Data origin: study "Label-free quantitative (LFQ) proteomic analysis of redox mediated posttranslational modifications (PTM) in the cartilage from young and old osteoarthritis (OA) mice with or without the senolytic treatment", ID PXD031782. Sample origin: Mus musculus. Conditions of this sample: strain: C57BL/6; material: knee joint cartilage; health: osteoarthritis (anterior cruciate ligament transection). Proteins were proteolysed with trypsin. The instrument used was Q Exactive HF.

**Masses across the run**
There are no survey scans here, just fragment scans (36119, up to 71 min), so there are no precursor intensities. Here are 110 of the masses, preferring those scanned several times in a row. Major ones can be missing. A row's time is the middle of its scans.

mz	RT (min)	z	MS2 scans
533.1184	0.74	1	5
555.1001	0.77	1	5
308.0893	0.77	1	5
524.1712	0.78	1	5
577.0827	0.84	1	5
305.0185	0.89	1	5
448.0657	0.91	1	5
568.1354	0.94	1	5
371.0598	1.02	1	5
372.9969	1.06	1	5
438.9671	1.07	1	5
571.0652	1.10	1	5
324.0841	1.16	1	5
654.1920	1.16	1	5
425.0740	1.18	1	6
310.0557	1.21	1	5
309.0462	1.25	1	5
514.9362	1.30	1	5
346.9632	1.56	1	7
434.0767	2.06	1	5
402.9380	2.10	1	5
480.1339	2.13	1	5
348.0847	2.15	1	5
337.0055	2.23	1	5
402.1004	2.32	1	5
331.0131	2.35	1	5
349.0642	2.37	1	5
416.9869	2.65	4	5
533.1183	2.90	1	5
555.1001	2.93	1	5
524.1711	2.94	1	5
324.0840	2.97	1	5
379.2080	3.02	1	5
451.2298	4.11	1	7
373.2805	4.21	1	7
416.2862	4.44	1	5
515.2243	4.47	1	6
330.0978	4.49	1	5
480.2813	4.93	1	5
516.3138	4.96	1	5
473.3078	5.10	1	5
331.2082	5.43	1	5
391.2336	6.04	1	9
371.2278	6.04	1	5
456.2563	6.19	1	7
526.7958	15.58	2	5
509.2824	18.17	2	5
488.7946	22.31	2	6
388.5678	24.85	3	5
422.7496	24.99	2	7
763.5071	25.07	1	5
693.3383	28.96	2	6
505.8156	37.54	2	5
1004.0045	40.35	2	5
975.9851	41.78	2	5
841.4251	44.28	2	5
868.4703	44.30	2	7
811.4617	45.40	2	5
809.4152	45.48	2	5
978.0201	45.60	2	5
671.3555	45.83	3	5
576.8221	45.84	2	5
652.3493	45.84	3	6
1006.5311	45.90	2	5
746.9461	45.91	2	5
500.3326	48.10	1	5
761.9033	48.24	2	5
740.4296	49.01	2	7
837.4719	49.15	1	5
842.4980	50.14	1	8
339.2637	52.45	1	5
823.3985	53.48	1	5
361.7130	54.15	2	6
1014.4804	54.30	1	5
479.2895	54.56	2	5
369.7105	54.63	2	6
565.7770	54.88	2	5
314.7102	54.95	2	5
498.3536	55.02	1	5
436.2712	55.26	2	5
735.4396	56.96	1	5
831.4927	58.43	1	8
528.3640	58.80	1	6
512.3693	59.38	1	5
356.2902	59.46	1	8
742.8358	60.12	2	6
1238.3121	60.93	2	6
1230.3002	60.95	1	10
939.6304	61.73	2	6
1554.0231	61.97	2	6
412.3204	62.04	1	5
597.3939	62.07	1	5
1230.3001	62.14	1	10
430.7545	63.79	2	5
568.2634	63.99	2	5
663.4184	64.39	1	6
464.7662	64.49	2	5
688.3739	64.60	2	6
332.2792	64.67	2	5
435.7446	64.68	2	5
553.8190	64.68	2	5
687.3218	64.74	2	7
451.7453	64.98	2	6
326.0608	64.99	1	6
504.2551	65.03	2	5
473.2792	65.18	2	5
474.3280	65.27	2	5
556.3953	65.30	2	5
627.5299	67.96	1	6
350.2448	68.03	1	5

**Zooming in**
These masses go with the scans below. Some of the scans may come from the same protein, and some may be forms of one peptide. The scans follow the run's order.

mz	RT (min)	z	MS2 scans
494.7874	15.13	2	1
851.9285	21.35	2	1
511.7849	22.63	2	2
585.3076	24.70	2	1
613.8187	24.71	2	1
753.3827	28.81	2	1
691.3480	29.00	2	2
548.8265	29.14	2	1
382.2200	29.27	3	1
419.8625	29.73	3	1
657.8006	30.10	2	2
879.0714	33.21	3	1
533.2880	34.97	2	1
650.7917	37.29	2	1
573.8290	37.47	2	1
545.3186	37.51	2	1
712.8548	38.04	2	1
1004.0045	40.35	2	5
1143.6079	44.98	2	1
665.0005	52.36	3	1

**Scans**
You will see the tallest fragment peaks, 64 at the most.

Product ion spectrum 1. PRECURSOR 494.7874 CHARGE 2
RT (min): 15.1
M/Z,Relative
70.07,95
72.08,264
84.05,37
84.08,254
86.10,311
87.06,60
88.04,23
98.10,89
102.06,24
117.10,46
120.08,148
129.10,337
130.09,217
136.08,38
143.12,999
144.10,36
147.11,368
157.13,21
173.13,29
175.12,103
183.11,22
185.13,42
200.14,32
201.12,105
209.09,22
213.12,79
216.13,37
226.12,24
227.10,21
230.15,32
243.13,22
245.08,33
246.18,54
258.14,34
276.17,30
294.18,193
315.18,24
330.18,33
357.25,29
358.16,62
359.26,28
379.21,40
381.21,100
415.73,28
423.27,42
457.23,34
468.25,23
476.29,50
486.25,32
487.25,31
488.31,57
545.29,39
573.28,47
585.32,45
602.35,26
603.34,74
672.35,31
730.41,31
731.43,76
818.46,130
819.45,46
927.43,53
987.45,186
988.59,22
Possible sequences: {"(+57.02)-LSKDELVK": "90%"}
Protein: Collagen alpha-1(VI) chain (Col6a1, Q04857)
Annotation: immonium V 72.08; immonium E-H2O 84.05; immonium K-NH3 84.08; immonium L/I 86.10; immonium D 88.04; immonium E 102.06; y1-H2O 129.10; y1-NH3 130.09; a1 143.12; y1 147.11; int(SK) 216.13; a2 230.15; int(EL) 243.13; int(DE) 245.08; y2 246.18; b2 258.14; int(DEL) 358.16; y3 359.26; int(DELV) 457.23; int(KDEL) 486.25; y4 488.31; y5-H2O 585.32; y5 603.34; y6 731.43; y7 818.46

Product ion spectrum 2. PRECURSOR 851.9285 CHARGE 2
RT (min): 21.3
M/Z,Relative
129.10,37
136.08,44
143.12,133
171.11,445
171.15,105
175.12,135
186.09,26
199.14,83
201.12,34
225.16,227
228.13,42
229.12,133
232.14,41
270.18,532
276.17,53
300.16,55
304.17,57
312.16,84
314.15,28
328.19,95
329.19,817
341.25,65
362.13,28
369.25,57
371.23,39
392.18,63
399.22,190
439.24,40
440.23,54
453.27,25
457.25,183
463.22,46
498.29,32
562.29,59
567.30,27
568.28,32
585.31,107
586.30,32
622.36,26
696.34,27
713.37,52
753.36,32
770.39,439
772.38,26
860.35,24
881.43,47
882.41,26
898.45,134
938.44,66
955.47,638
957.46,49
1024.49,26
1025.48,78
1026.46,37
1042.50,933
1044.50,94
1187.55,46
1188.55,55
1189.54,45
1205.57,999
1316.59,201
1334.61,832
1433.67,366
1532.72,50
Possible sequences: {"VAVVQ(+0.98)YSGQGQQQPGR": "99%"}
Protein: Collagen alpha-1(VI) chain (Col6a1, Q04857)
Annotation: immonium Y 136.08; a2 143.12; b2 171.11; int(VV-CO) 171.15; y1 175.12; int(GQ) 186.09; int(VV) 199.14; int(VQ(+0.98)-CO) 201.12; int(VQ(+0.98)) 229.12; y2 232.14; b3 270.18; y3-NH3 312.16; int(QGQ) 314.15; int(VVQ(+0.98)) 328.19; y3 329.19; a4 341.25; b4 369.25; int(VQ(+0.98)Y) 392.18; int(AVVQ(+0.98)) 399.22; y4-H2O 439.24; y4-NH3 440.23; y4 457.25; b5 498.29; y5-NH3 568.28; y5 585.31; y6-NH3 696.34; y6 713.37; y7-NH3 753.36; y7 770.39; y8 898.45; y9-NH3 938.44; y9 955.47; y10-H2O 1024.49; y10-NH3 1025.48; y10 1042.50; y11-H2O 1187.55; y11-H2O 13C 1188.55; y11 1205.57; y12-H2O 1316.59; y12 1334.61; y13 1433.67

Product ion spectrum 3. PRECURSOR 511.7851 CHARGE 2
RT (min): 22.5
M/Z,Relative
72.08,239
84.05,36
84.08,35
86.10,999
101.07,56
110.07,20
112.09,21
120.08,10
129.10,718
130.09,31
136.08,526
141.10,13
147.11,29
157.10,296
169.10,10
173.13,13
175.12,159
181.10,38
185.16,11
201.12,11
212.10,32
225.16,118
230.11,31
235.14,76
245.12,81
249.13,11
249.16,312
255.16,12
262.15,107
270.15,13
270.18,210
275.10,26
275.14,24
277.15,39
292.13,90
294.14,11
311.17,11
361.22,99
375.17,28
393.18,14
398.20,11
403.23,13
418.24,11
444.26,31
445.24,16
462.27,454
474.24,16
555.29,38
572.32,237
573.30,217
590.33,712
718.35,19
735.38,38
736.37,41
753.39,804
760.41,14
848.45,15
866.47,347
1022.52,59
Possible sequences: {"GVLYQTVSR": "99%"}
Protein: Collagen alpha-1(VI) chain (Col6a1, Q04857)
Annotation: immonium V 72.08; immonium Q-NH3 84.05; immonium L/I 86.10; immonium Q 101.07; immonium R-NH3 112.09; a2 129.10; immonium Y 136.08; b2 157.10; int(TV-CO) 173.13; y1 175.12; int(TV) 201.12; int(QT-H2O) 212.10; int(QT) 230.11; y2-NH3 245.12; int(LY-CO) 249.16; y2 262.15; b3 270.18; int(LY) 277.15; int(YQ) 292.13; y3 361.22; int(YQT-H2O) 375.17; int(YQT) 393.18; y4-H2O 444.26; y4-NH3 445.24; y4 462.27; y5-H2O 572.32; y5-NH3 573.30; y5 590.33; y6-H2O 735.38; y6-NH3 736.37; y6 753.39; b8 848.45; y7 866.47

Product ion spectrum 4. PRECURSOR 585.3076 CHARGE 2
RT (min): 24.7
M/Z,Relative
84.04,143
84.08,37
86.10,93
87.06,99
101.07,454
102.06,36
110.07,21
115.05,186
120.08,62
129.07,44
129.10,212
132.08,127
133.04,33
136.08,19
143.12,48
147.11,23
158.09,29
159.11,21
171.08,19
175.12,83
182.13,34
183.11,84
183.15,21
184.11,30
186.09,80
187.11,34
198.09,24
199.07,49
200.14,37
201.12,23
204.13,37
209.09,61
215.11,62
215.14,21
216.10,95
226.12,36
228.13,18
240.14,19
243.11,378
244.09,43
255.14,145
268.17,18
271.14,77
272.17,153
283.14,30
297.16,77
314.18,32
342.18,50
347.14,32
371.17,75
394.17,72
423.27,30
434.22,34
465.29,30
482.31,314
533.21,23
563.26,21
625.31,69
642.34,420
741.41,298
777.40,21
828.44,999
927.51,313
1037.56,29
Possible sequences: {"GGQVSVC(+57.02)PLPR": "99%"}
Protein: Integrin alpha-M (Itgam, P05555)
Annotation: immonium Q-NH3 84.04; immonium L/I 86.10; a2 87.06; immonium Q 101.07; b2 115.05; immonium C(cam) 133.04; y1-NH3 158.09; int(VS-CO) 159.11; y1 175.12; int(GQ) 186.09; int(VS) 187.11; int(QV-CO) 200.14; a3 215.11; int(QV) 228.13; b3 243.11; y2-NH3 255.14; y2 272.17; a4 314.18; b4 342.18; int(SVC(+57.02)) 347.14; int(C(+57.02)PL) 371.17; y4-NH3 465.29; y4 482.31; y5-NH3 625.31; y5 642.34; y6 741.41; y7 828.44; y8 927.51; y9-H2O 1037.56

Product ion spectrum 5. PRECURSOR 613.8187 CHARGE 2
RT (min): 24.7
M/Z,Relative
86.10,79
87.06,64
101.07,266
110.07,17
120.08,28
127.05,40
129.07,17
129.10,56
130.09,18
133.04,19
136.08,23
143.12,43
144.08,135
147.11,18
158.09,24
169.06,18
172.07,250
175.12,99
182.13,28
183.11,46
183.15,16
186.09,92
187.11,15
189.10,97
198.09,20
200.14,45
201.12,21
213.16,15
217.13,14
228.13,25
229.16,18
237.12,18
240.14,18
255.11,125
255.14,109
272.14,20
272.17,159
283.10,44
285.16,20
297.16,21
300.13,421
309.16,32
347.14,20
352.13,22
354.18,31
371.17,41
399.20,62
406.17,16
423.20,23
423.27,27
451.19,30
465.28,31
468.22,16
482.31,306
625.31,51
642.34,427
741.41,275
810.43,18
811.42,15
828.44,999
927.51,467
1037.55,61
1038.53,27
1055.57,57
Compared with scan 4, the neutral mass is about 57.02 Da heavier. Shared peaks include scan 4's y1, y2, y4, y5, y6, y7 and y8. Moved by the same mass: scan 4's b2 to 172.07, b3 to 300.13, b4 to 399.20.
Possible sequences: {"(+57.02)-GGQVSVC(+57.02)PLPR": "70%"}
Protein: Integrin alpha-M (Itgam, P05555), if the peptide is right
Annotation: immonium L/I 86.10; a1 87.06; immonium Q 101.07; immonium C(cam) 133.04; a2 144.08; y1-NH3 158.09; b2 172.07; y1 175.12; int(GQ) 186.09; int(VS) 187.11; int(QV-CO) 200.14; int(QV) 228.13; y2-NH3 255.14; a3 272.14; y2 272.17; b3-NH3 283.10; int(GQV) 285.16; b3 300.13; int(SVC(+57.02)) 347.14; b4 399.20; y4-NH3 465.28; b5-H2O 468.22; y4 482.31; y5-NH3 625.31; y5 642.34; y6 741.41; y7-H2O 810.43; y7-NH3 811.42; y7 828.44; y8 927.51; y9-H2O 1037.55; y9-NH3 1038.53; y9 1055.57

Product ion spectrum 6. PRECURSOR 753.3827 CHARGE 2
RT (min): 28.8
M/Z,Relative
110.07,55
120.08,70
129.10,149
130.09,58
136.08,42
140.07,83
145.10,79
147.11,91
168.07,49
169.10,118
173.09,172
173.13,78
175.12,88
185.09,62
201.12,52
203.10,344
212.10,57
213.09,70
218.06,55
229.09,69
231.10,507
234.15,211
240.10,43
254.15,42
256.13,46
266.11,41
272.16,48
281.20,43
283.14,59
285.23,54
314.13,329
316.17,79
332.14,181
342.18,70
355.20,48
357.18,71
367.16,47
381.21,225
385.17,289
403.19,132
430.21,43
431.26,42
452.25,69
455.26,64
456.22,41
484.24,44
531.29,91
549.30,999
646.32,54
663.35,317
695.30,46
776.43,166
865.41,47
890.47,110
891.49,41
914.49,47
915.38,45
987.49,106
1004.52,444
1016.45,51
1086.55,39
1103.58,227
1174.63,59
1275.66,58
Possible sequences: {"TETAVNNLNPAFSK": "99%"}
Protein: Copine-2 (Cpne2, P59108)
Annotation: immonium F 120.08; y1-H2O 129.10; y1-NH3 130.09; int(TA-CO) 145.10; y1 147.11; int(PA) 169.10; int(TA) 173.09; a2 203.10; int(NP) 212.10; b2-H2O 213.09; int(NN) 229.09; b2 231.10; y2 234.15; int(TAV-H2O) 254.15; int(TAV) 272.16; int(NPA) 283.14; b3-H2O 314.13; int(PAF) 316.17; b3 332.14; int(NNL) 342.18; y3 381.21; b4-H2O 385.17; b4 403.19; int(NPAF) 430.21; y4 452.25; int(NNLN) 456.22; b5-H2O 484.24; y5-H2O 531.29; y5 549.30; y6-NH3 646.32; y6 663.35; y7 776.43; y8 890.47; y9-NH3 987.49; y9 1004.52; y10-NH3 1086.55; y10 1103.58; y11 1174.63; y12 1275.66

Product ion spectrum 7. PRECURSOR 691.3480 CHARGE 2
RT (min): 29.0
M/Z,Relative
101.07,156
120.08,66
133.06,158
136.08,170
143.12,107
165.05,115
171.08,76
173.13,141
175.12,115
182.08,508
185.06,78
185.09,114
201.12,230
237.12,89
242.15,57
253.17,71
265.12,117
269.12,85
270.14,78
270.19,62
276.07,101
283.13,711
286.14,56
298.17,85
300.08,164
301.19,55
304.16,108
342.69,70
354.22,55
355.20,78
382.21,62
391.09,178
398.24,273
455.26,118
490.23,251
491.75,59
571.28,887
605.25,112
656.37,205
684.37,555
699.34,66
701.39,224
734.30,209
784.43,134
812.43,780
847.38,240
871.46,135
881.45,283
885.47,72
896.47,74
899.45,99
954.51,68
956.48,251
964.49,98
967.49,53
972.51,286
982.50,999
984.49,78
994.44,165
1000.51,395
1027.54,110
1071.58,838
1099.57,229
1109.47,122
Possible sequences: {"LREGDIQSTVTY": "99%"}
Protein: Integrin alpha-M (Itgam, P05555)
Annotation: immonium Q 101.07; immonium Y 136.08; int(TV-CO) 173.13; y1 182.08; int(TV) 201.12; int(IQ) 242.15; b2-NH3 253.17; y2-H2O 265.12; b2 270.19; y2 283.13; b6++ 342.69; b3-NH3 382.21; b9-H2O++ 491.75; b5 571.28; a6 656.37; b6 684.37; a7 784.43; b7 812.43; a8 871.46; b8-H2O 881.45; b8 899.45; a9 972.51; b9-H2O 982.50; b9 1000.51; a10 1071.58; b10 1099.57

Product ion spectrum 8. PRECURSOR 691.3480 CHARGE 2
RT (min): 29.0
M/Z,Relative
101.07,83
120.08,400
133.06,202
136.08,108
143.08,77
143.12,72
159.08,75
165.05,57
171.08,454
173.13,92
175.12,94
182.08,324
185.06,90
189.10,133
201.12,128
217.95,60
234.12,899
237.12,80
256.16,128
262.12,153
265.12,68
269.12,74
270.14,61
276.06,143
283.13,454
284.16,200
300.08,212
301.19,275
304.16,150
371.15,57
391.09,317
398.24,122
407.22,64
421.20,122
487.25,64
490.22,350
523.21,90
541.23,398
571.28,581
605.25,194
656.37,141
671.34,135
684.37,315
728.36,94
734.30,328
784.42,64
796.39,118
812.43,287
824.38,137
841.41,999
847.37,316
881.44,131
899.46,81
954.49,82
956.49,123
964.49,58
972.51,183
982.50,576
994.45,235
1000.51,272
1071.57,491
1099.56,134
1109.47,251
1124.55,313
The same precursor as scan 7 and at about the same time. The peaks in common include that scan's b5, b6, b7, b8, b9, b10, y1 and y2.
Possible sequences: {"LREGDIQSTVTY": "99%"}
Protein: Integrin alpha-M (Itgam, P05555)
Annotation: immonium Q 101.07; immonium Y 136.08; y1 182.08; y2-H2O 265.12; y2 283.13; b5 571.28; a6 656.37; b6 684.37; b7 812.43; b8-H2O 881.44; b8 899.46; a9 972.51; b9-H2O 982.50; b9 1000.51; a10 1071.57; b10 1099.56

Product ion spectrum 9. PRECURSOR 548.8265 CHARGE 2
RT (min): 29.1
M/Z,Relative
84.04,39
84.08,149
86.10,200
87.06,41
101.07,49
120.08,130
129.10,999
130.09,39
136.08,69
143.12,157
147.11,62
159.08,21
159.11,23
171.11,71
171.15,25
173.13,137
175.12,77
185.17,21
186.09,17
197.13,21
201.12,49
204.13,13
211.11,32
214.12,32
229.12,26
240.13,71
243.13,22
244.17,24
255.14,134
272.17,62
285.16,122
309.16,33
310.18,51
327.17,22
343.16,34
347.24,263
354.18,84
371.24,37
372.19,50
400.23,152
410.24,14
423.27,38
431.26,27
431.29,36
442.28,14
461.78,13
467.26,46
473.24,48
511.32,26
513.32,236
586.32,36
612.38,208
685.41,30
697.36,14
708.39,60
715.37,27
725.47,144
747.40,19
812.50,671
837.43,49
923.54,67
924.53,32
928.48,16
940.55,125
Possible sequences: {"(+57.02)-VQSLVLGAPR": "90%"}
Protein: Integrin alpha-M (Itgam, P05555)
Annotation: immonium Q-NH3 84.04; immonium L/I 86.10; immonium Q 101.07; a1 129.10; int(LG-CO) 143.12; int(LG) 171.11; int(SL-CO) 173.13; y1 175.12; int(SL) 201.12; y2-NH3 255.14; y2 272.17; b2 285.16; b3-H2O 354.18; b3 372.19; y4 400.23; y9-H2O++ 461.78; b4-H2O 467.26; y5 513.32; y6 612.38; y7 725.47; y8 812.50; y9-NH3 923.54; y9 940.55

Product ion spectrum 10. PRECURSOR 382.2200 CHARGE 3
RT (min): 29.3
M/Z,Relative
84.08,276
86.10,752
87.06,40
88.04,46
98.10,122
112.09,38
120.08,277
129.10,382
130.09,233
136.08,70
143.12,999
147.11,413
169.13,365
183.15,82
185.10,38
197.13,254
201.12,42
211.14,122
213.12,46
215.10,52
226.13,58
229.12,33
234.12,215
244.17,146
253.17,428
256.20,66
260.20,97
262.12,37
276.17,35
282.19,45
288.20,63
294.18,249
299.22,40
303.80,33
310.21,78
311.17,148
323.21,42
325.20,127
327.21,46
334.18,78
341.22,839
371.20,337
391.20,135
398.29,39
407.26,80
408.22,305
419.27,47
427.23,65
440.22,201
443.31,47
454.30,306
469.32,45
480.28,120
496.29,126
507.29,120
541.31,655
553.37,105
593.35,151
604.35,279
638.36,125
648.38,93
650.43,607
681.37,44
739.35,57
Possible sequences: {"(+57.02)-LRVDPVNFK": "65%"}
Protein: Hemoglobin subunit alpha (Hba, P01942) (or a close relative), if the peptide is right
Annotation: immonium K-NH3 84.08; immonium L/I 86.10; immonium N 87.06; immonium D 88.04; immonium R-NH3 112.09; immonium F 120.08; y1-H2O 129.10; y1-NH3 130.09; a1 143.12; y1 147.11; int(PV-CO) 169.13; int(PV) 197.13; int(VD) 215.10; int(NF-CO) 234.12; int(NF) 262.12; y2-H2O 276.17; y2 294.18; a2 299.22; b5-NH3++ 311.17; b2 327.21; int(RVD) 371.20; y3-NH3 391.20; a3 398.29; y3 408.22; y4 507.29; b4 541.31; y5 604.35; b5 638.36

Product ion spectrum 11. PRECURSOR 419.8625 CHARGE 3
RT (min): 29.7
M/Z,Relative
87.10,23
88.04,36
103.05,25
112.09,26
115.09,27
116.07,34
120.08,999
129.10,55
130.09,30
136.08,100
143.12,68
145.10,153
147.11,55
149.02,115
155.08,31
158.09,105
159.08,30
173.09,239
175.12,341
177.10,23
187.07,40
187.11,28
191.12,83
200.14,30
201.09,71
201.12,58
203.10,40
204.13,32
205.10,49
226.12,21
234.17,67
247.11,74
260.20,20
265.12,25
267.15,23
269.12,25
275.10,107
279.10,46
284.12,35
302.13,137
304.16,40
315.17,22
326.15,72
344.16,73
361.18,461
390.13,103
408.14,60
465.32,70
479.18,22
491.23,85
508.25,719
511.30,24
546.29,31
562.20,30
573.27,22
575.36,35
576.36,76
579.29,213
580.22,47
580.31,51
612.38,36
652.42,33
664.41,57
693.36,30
Possible sequences: {"TAEYDVAFGER": "99%"}
Protein: Collagen alpha-1(VI) chain (Col6a1, Q04857)
Annotation: immonium D 88.04; immonium R-NH3 112.09; immonium F 120.08; immonium Y 136.08; a2 145.10; b2-H2O 155.08; y1-NH3 158.09; int(GE-CO) 159.08; b2 173.09; y1 175.12; int(FG-CO) 177.10; int(GE) 187.07; int(AE) 201.09; int(FG) 205.10; int(YD) 279.10; b3-H2O 284.12; b3 302.13; y2 304.16; y3-NH3 344.16; y3 361.18; int(EYD-H2O) 390.13; int(EYD) 408.14; y4-NH3 491.23; y4 508.25; y5 579.29; b5 580.22

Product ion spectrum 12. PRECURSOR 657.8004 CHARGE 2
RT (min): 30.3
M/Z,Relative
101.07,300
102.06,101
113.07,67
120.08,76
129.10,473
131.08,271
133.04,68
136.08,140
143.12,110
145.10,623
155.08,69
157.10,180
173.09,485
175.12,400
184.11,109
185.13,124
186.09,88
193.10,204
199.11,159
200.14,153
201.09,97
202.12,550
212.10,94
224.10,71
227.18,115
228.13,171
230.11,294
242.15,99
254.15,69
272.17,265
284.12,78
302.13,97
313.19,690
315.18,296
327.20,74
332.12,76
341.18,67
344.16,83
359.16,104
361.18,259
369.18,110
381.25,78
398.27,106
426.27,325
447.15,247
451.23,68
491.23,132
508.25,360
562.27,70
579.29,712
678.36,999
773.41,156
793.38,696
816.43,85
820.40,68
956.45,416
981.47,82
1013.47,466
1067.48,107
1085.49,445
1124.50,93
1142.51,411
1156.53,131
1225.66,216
Against scan 11, this peptide measures about 57.02 Da heavier. Recurring here: scan 11's y1, y3, y4 and y5. Moved by the same mass: that scan's b2 to 230.11, b3 to 359.16.
Possible sequences: {"(+57.02)-TAEYDVAFGER": "70%"}
Protein: Collagen alpha-1(VI) chain (Col6a1, Q04857), if the peptide is right
Annotation: immonium E 102.06; immonium F 120.08; a1 131.08; immonium Y 136.08; int(AE-CO) 173.09; y1 175.12; int(AE) 201.09; a2 202.12; b2-H2O 212.10; b2 230.11; y3-NH3 344.16; b3 359.16; y3 361.18; y4-NH3 491.23; y4 508.25; y5-NH3 562.27; y5 579.29; y6 678.36; y7 793.38; y8 956.45; y9-H2O 1067.48; y9 1085.49; y10 1156.53

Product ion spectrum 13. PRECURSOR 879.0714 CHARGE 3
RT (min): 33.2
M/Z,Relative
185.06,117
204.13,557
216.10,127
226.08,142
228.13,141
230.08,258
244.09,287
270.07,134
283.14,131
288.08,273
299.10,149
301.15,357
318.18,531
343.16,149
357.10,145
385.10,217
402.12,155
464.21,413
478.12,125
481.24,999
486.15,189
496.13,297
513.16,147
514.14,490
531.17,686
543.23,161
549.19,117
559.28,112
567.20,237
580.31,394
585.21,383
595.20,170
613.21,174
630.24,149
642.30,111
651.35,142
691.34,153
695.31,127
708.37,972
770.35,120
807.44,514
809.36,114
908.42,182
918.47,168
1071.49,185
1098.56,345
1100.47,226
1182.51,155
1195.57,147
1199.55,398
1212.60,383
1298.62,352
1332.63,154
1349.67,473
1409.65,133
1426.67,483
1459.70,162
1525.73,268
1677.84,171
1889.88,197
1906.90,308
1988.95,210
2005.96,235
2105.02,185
Possible sequences: {"GEMGVMGTPGQPGSPGPAGTPGLPGEKGD": "60%"}
Protein: Collagen alpha-1(IV) chain (Col4a1, P02463), if the peptide is right
Annotation: y3-H2O 301.15; y12 1098.56; b13-NH3 1182.51; y13 1195.57; y15-NH3 1332.63; y15 1349.67

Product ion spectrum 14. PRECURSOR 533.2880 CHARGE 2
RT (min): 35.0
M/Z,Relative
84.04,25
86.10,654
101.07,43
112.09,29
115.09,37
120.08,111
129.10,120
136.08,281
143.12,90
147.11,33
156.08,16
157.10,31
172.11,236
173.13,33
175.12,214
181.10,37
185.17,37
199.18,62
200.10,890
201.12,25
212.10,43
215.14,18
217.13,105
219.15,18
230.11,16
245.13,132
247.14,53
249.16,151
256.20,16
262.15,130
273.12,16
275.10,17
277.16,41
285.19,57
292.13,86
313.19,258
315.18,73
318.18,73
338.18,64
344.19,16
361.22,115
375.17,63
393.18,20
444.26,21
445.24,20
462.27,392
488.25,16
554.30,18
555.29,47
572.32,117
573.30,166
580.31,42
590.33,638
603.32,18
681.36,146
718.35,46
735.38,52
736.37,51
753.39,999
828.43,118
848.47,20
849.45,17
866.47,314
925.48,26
Against scan 3, this peptide measures about 43.01 Da heavier. Recurring here: scan 3's y1, y2, y3, y4, y5, y6 and y7. Shifted by that mass: scan 3's b2 to 200.10, b3 to 313.19.
Possible sequences: {"(+43.01)-GVLYQTVSR": "90%"}
Protein: Collagen alpha-1(VI) chain (Col6a1, Q04857)
Annotation: immonium Q-NH3 84.04; immonium L/I 86.10; immonium Q 101.07; immonium R-NH3 112.09; immonium Y 136.08; a2 172.11; int(TV-CO) 173.13; y1 175.12; b2 200.10; int(TV) 201.12; int(QT-H2O) 212.10; int(QT) 230.11; y2-NH3 245.13; int(LY-CO) 249.16; y2 262.15; int(LY) 277.16; a3 285.19; int(YQ) 292.13; b3 313.19; y3-NH3 344.19; y3 361.22; int(YQT-H2O) 375.17; int(YQT) 393.18; y4-H2O 444.26; y4-NH3 445.24; y4 462.27; y5-H2O 572.32; y5-NH3 573.30; y5 590.33; y6-H2O 735.38; y6-NH3 736.37; y6 753.39; y7-H2O 848.47; y7-NH3 849.45; y7 866.47

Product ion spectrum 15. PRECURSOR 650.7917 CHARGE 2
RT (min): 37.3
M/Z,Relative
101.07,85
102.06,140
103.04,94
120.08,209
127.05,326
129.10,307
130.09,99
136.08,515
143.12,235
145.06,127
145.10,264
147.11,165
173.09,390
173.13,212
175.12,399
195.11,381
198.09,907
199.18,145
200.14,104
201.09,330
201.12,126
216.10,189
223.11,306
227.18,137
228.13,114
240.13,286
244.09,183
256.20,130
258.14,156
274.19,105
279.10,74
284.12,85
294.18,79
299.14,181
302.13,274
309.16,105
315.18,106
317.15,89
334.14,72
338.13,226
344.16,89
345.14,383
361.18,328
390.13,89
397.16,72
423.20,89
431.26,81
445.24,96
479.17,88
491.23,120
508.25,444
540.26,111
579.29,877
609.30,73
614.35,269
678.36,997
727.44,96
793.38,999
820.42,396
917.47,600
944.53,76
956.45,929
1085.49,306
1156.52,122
Compared with scan 11, this peptide measures about 43.00 Da heavier. Shared peaks include that scan's y1, y3, y4 and y5. Shifted by that mass: scan 11's b2 to 216.10, b3 to 345.14.
Possible sequences: {"(+43.01)-TAEYDVAFGER": "90%"}
Protein: Collagen alpha-1(VI) chain (Col6a1, Q04857)
Annotation: immonium E 102.06; immonium F 120.08; immonium Y 136.08; b1 145.06; int(AE-CO) 173.09; y1 175.12; b2-H2O 198.09; int(AE) 201.09; b2 216.10; int(YD) 279.10; a3 317.15; int(FGE) 334.14; y3-NH3 344.16; b3 345.14; y3 361.18; y4-NH3 491.23; y4 508.25; y5 579.29; y6 678.36; y7 793.38; y8 956.45; y9 1085.49; y10 1156.52

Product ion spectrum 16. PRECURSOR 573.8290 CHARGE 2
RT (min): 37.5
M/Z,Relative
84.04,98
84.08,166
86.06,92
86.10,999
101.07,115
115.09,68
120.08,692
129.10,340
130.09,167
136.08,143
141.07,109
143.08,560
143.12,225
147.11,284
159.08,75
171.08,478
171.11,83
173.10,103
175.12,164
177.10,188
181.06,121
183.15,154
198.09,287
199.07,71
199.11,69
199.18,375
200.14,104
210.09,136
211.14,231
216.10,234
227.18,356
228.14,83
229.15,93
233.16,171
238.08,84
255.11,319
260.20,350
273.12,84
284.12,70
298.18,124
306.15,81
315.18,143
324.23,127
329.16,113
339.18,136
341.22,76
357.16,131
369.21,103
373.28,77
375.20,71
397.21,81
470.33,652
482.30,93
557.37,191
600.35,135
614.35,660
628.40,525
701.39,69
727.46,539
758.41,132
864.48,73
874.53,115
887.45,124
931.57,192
Possible sequences: {"(+57.02)-GTGFVASPLLK": "65%"}
Protein: Arylsulfatase B (Arsb, P50429), if the peptide is right
Annotation: immonium K-NH3 84.08; immonium L/I 86.10; immonium F 120.08; y1-H2O 129.10; y1-NH3 130.09; int(TG-H2O) 141.07; int(VA-CO) 143.12; y1 147.11; int(TG) 159.08; int(VA) 171.11; int(PL-CO) 183.15; b2-H2O 198.09; int(LL-CO) 199.18; int(PL) 211.14; b2 216.10; int(LL) 227.18; b3-H2O 255.11; y2 260.20; b3 273.12; int(SPL) 298.18; int(TGF) 306.15; int(PLL) 324.23; int(ASPL) 369.21; y3 373.28; int(GFVA) 375.20; y4 470.33; y5 557.37; y6 628.40; y7 727.46; y8 874.53; b9 887.45; y9 931.57

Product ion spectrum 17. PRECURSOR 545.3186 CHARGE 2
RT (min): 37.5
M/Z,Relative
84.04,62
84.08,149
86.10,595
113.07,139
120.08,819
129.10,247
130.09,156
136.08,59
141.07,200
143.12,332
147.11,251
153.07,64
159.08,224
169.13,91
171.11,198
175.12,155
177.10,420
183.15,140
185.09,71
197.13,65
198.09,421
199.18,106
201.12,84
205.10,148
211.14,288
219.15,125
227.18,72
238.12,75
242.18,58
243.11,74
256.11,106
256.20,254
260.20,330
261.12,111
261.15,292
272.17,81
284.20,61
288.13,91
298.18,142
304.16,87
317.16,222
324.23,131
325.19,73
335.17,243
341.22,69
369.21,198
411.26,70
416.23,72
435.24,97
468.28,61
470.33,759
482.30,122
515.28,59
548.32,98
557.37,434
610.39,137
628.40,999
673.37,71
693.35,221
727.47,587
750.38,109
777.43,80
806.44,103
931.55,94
Possible sequences: {"GTGFVASPLLK": "99%"}
Protein: Arylsulfatase B (Arsb, P50429)
Annotation: immonium K-NH3 84.08; immonium L/I 86.10; immonium F 120.08; y1-H2O 129.10; y1-NH3 130.09; b2-H2O 141.07; int(VA-CO) 143.12; y1 147.11; b2 159.08; int(VA) 171.11; int(GF-CO) 177.10; int(PL-CO) 183.15; int(SP) 185.09; b3-H2O 198.09; int(LL-CO) 199.18; int(GF) 205.10; int(PL) 211.14; int(LL) 227.18; y2-H2O 242.18; y2 260.20; int(SPL) 298.18; int(GFV) 304.16; int(PLL) 324.23; int(ASPL) 369.21; int(SPLL) 411.26; y4 470.33; y5 557.37; y6-H2O 610.39; y6 628.40; y7 727.47; y9 931.55

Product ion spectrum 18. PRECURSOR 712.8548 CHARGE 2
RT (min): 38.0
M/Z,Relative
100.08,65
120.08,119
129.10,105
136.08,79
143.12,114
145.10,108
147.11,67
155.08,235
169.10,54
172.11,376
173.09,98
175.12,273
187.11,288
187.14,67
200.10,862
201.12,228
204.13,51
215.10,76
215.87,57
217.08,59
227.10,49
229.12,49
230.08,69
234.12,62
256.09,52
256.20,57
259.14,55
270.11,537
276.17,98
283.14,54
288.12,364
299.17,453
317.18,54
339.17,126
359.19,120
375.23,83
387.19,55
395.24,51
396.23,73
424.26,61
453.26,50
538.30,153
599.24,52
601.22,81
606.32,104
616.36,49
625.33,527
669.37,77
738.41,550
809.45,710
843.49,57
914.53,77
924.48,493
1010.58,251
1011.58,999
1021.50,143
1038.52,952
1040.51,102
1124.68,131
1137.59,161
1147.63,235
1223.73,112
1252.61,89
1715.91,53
Possible sequences: {"ATDVNDALSYVTR": "99%"}
Protein: Collagen alpha-1(VI) chain (Col6a1, Q04857)
Annotation: immonium Y 136.08; a2 145.10; b2-H2O 155.08; b2 173.09; y1 175.12; int(DV-CO) 187.11; int(LS) 201.12; int(DV) 215.10; int(TD) 217.08; int(ND) 230.08; y2-NH3 259.14; b3-H2O 270.11; y2 276.17; b3 288.12; a4 359.19; y3 375.23; b4 387.19; y7-H2O++ 396.23; y4 538.30; b6-NH3 599.24; y5 625.33; y6 738.41; y7 809.45; y8 924.48; y9-NH3 1021.50; y9 1038.52; y10 1137.59; y11 1252.61

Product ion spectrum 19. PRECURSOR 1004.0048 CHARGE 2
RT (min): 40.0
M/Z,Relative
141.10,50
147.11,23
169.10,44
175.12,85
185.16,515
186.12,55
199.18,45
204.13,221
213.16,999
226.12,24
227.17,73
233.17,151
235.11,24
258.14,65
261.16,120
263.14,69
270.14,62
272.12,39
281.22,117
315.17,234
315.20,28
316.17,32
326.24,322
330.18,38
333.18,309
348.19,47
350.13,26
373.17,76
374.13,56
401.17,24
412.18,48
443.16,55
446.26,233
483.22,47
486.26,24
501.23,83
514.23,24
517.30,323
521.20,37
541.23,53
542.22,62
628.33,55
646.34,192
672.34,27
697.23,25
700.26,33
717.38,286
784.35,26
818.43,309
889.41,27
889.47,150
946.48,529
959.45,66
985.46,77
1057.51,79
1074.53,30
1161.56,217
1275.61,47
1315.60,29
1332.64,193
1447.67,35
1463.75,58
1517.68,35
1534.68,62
Possible sequences: {"VLLFSDGNSQGATAEAIE(+57.02)K": "65%", "VLLFSDGNSQGATAEAIEK(+57.02)": "10%"}
These differ only in where the modification sits.
Protein: Collagen alpha-1(VI) chain (Col6a1, Q04857), if the peptide is right
Annotation, assuming the first: y1 147.11; a2 185.16; int(LL-CO) 199.18; b2 213.16; int(LL) 227.17; int(LF-CO) 233.17; int(FS) 235.11; int(LF) 261.16; int(AEA) 272.12; y2-H2O 315.17; b3 326.24; int(LFS-H2O) 330.18; y2 333.18; int(LFS) 348.19; int(FSD) 350.13; int(ATAE) 373.17; int(SDGN) 374.13; y3 446.26; y4 517.30; y5-H2O 628.33; y5 646.34; y6 717.38; y7 818.43; y17-NH3++ 889.41; y9 946.48; y10-NH3 1057.51; y10 1074.53; y11 1161.56; y12 1275.61; y13 1332.64; y14 1447.67; y15-NH3 1517.68

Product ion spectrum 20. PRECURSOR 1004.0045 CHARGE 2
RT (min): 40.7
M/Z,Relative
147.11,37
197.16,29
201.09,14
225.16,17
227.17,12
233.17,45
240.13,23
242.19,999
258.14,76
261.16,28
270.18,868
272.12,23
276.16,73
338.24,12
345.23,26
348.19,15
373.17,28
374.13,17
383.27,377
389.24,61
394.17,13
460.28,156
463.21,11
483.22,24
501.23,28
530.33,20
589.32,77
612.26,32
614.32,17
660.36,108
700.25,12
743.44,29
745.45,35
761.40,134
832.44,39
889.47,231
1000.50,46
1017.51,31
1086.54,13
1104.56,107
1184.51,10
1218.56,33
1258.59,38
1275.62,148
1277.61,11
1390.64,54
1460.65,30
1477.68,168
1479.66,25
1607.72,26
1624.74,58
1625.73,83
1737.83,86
Possible sequences: {"(+57.02)-VLLFSDGNSQGATAEAIEK": "70%"}
Protein: Collagen alpha-1(VI) chain (Col6a1, Q04857), if the peptide is right
Annotation: y1 147.11; int(AE) 201.09; int(LL) 227.17; int(LF-CO) 233.17; a2 242.19; y2-H2O 258.14; int(LF) 261.16; b2 270.18; int(AEA) 272.12; y2 276.16; int(LFS) 348.19; int(ATAE) 373.17; int(SDGN) 374.13; b3 383.27; y3 389.24; y4 460.28; b4 530.33; y5 589.32; y6 660.36; y7 761.40; y8 832.44; y9 889.47; y10-NH3 1000.50; y10 1017.51; y11-H2O 1086.54; y11 1104.56; y13-NH3 1258.59; y13 1275.62; y14 1390.64; y15-NH3 1460.65; y15 1477.68; y16-NH3 1607.72; y16 1624.74; y16 13C 1625.73; y17 1737.83

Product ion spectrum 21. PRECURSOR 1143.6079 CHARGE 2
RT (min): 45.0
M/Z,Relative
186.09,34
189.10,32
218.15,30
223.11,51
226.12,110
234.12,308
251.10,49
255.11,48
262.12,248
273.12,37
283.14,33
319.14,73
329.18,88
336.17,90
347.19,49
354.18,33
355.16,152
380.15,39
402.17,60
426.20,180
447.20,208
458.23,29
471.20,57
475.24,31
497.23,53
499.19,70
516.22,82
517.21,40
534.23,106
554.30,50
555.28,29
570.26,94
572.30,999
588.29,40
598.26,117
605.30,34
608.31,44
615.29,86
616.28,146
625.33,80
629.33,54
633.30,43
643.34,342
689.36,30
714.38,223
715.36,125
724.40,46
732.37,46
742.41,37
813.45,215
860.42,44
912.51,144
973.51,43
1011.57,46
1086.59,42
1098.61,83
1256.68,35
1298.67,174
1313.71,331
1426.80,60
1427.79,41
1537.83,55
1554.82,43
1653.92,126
Possible sequences: {"(+57.02)-GFGQSVVQLGGTSVVVAAPQEAK": "85%"}
Protein: a variant or close relative of Integrin alpha-M (Itgam, P05555)
Annotation: int(GQ) 186.09; y2 218.15; int(PQ) 226.12; a2 234.12; int(GQS-H2O) 255.11; b2 262.12; int(GQS) 273.12; b3 319.14; y3-H2O 329.18; y3 347.19; int(PQE) 355.16; int(APQE) 426.20; b4 447.20; b5-H2O 516.22; b5 534.23; y5-H2O 554.30; y5 572.30; a6 605.30; b6-H2O 615.29; b6-NH3 616.28; y6-H2O 625.33; b6 633.30; y6 643.34; y7 714.38; b7 732.37; y8 813.45; b8 860.42; y9 912.51; b9 973.51; y22++ 1086.59; y11 1098.61; y13 1256.68; y14 1313.71; y15 1426.80; y16-NH3 1537.83; y17 1653.92

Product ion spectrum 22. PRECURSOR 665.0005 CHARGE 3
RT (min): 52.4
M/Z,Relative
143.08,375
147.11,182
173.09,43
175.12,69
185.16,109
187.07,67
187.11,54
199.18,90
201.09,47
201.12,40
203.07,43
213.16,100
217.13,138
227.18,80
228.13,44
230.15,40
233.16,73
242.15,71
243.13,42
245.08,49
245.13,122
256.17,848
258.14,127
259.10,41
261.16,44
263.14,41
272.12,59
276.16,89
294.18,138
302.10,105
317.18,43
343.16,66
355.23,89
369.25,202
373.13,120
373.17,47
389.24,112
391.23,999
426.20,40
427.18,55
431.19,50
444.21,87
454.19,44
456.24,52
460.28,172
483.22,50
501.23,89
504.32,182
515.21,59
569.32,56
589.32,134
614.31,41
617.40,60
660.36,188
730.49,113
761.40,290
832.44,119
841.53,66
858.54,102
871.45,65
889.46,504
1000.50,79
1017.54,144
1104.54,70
Possible sequences: {"(+43.01)-VLLFSDGNSQGATAEAIEK": "90%"}
Protein: Collagen alpha-1(VI) chain (Col6a1, Q04857)
Annotation: b1 143.08; y1 147.11; int(AT) 173.09; int(LL-CO) 199.18; int(AE) 201.09; int(SD) 203.07; int(LL) 227.18; int(LF-CO) 233.16; int(IE) 243.13; b2 256.17; y2-H2O 258.14; int(GNS) 259.10; int(LF) 261.16; int(AEA) 272.12; y2 276.16; b3 369.25; int(ATAE) 373.17; y3 389.24; y4 460.28; y5 589.32; y6 660.36; y7 761.40; y8 832.44; y9 889.46; y10-NH3 1000.50; y10 1017.54; b10 1104.54

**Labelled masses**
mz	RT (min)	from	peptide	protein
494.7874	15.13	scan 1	(+57.02)-LSKDELVK	Col6a1
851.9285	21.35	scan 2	VAVVQ(+0.98)YSGQGQQQPGR	Col6a1
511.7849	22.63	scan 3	GVLYQTVSR	Col6a1
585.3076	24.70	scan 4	GGQVSVC(+57.02)PLPR	Itgam
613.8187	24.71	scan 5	(+57.02)-GGQVSVC(+57.02)PLPR (uncertain)	Itgam, if the peptide is right
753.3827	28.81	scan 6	TETAVNNLNPAFSK	Cpne2
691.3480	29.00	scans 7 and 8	LREGDIQSTVTY	Itgam
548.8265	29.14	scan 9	(+57.02)-VQSLVLGAPR	Itgam
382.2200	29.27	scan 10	(+57.02)-LRVDPVNFK (uncertain)	Hba (or a close relative), if the peptide is right
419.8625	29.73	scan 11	TAEYDVAFGER	Col6a1
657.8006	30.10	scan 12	(+57.02)-TAEYDVAFGER (uncertain)	Col6a1, if the peptide is right
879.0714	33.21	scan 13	GEMGVMGTPGQPGSPGPAGTPGLPGEKGD (uncertain)	Col4a1, if the peptide is right
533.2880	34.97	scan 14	(+43.01)-GVLYQTVSR	Col6a1
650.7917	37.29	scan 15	(+43.01)-TAEYDVAFGER	Col6a1
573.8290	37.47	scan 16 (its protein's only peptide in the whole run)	(+57.02)-GTGFVASPLLK (uncertain)	Arsb, if the peptide is right (rests on one peptide)
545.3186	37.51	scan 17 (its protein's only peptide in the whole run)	GTGFVASPLLK	Arsb (rests on one peptide)
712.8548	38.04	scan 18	ATDVNDALSYVTR	Col6a1
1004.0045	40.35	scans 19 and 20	(+57.02)-VLLFSDGNSQGATAEAIEK (uncertain)	Col6a1, if the peptide is right
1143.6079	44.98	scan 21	(+57.02)-GFGQSVVQLGGTSVVVAAPQEAK	a variant or close relative of Itgam
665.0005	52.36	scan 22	(+43.01)-VLLFSDGNSQGATAEAIEK	Col6a1

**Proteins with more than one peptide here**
- Scans 1, 2, 3, 11, 14, 15, 18 and 22: 6 peptides of Collagen alpha-1(VI) chain (Col6a1, Q04857). These scans cover residues 644-651, 870-885, 910-922, 936-954, 988-998 and 1012-1020 of its 1025 residues. Scans 12, 19 and 20 may belong here too.
- Scans 4, 7, 8, 9 and 21: 4 peptides of Integrin alpha-M (Itgam, P05555) or of its close relatives. Scan 5 may belong here too.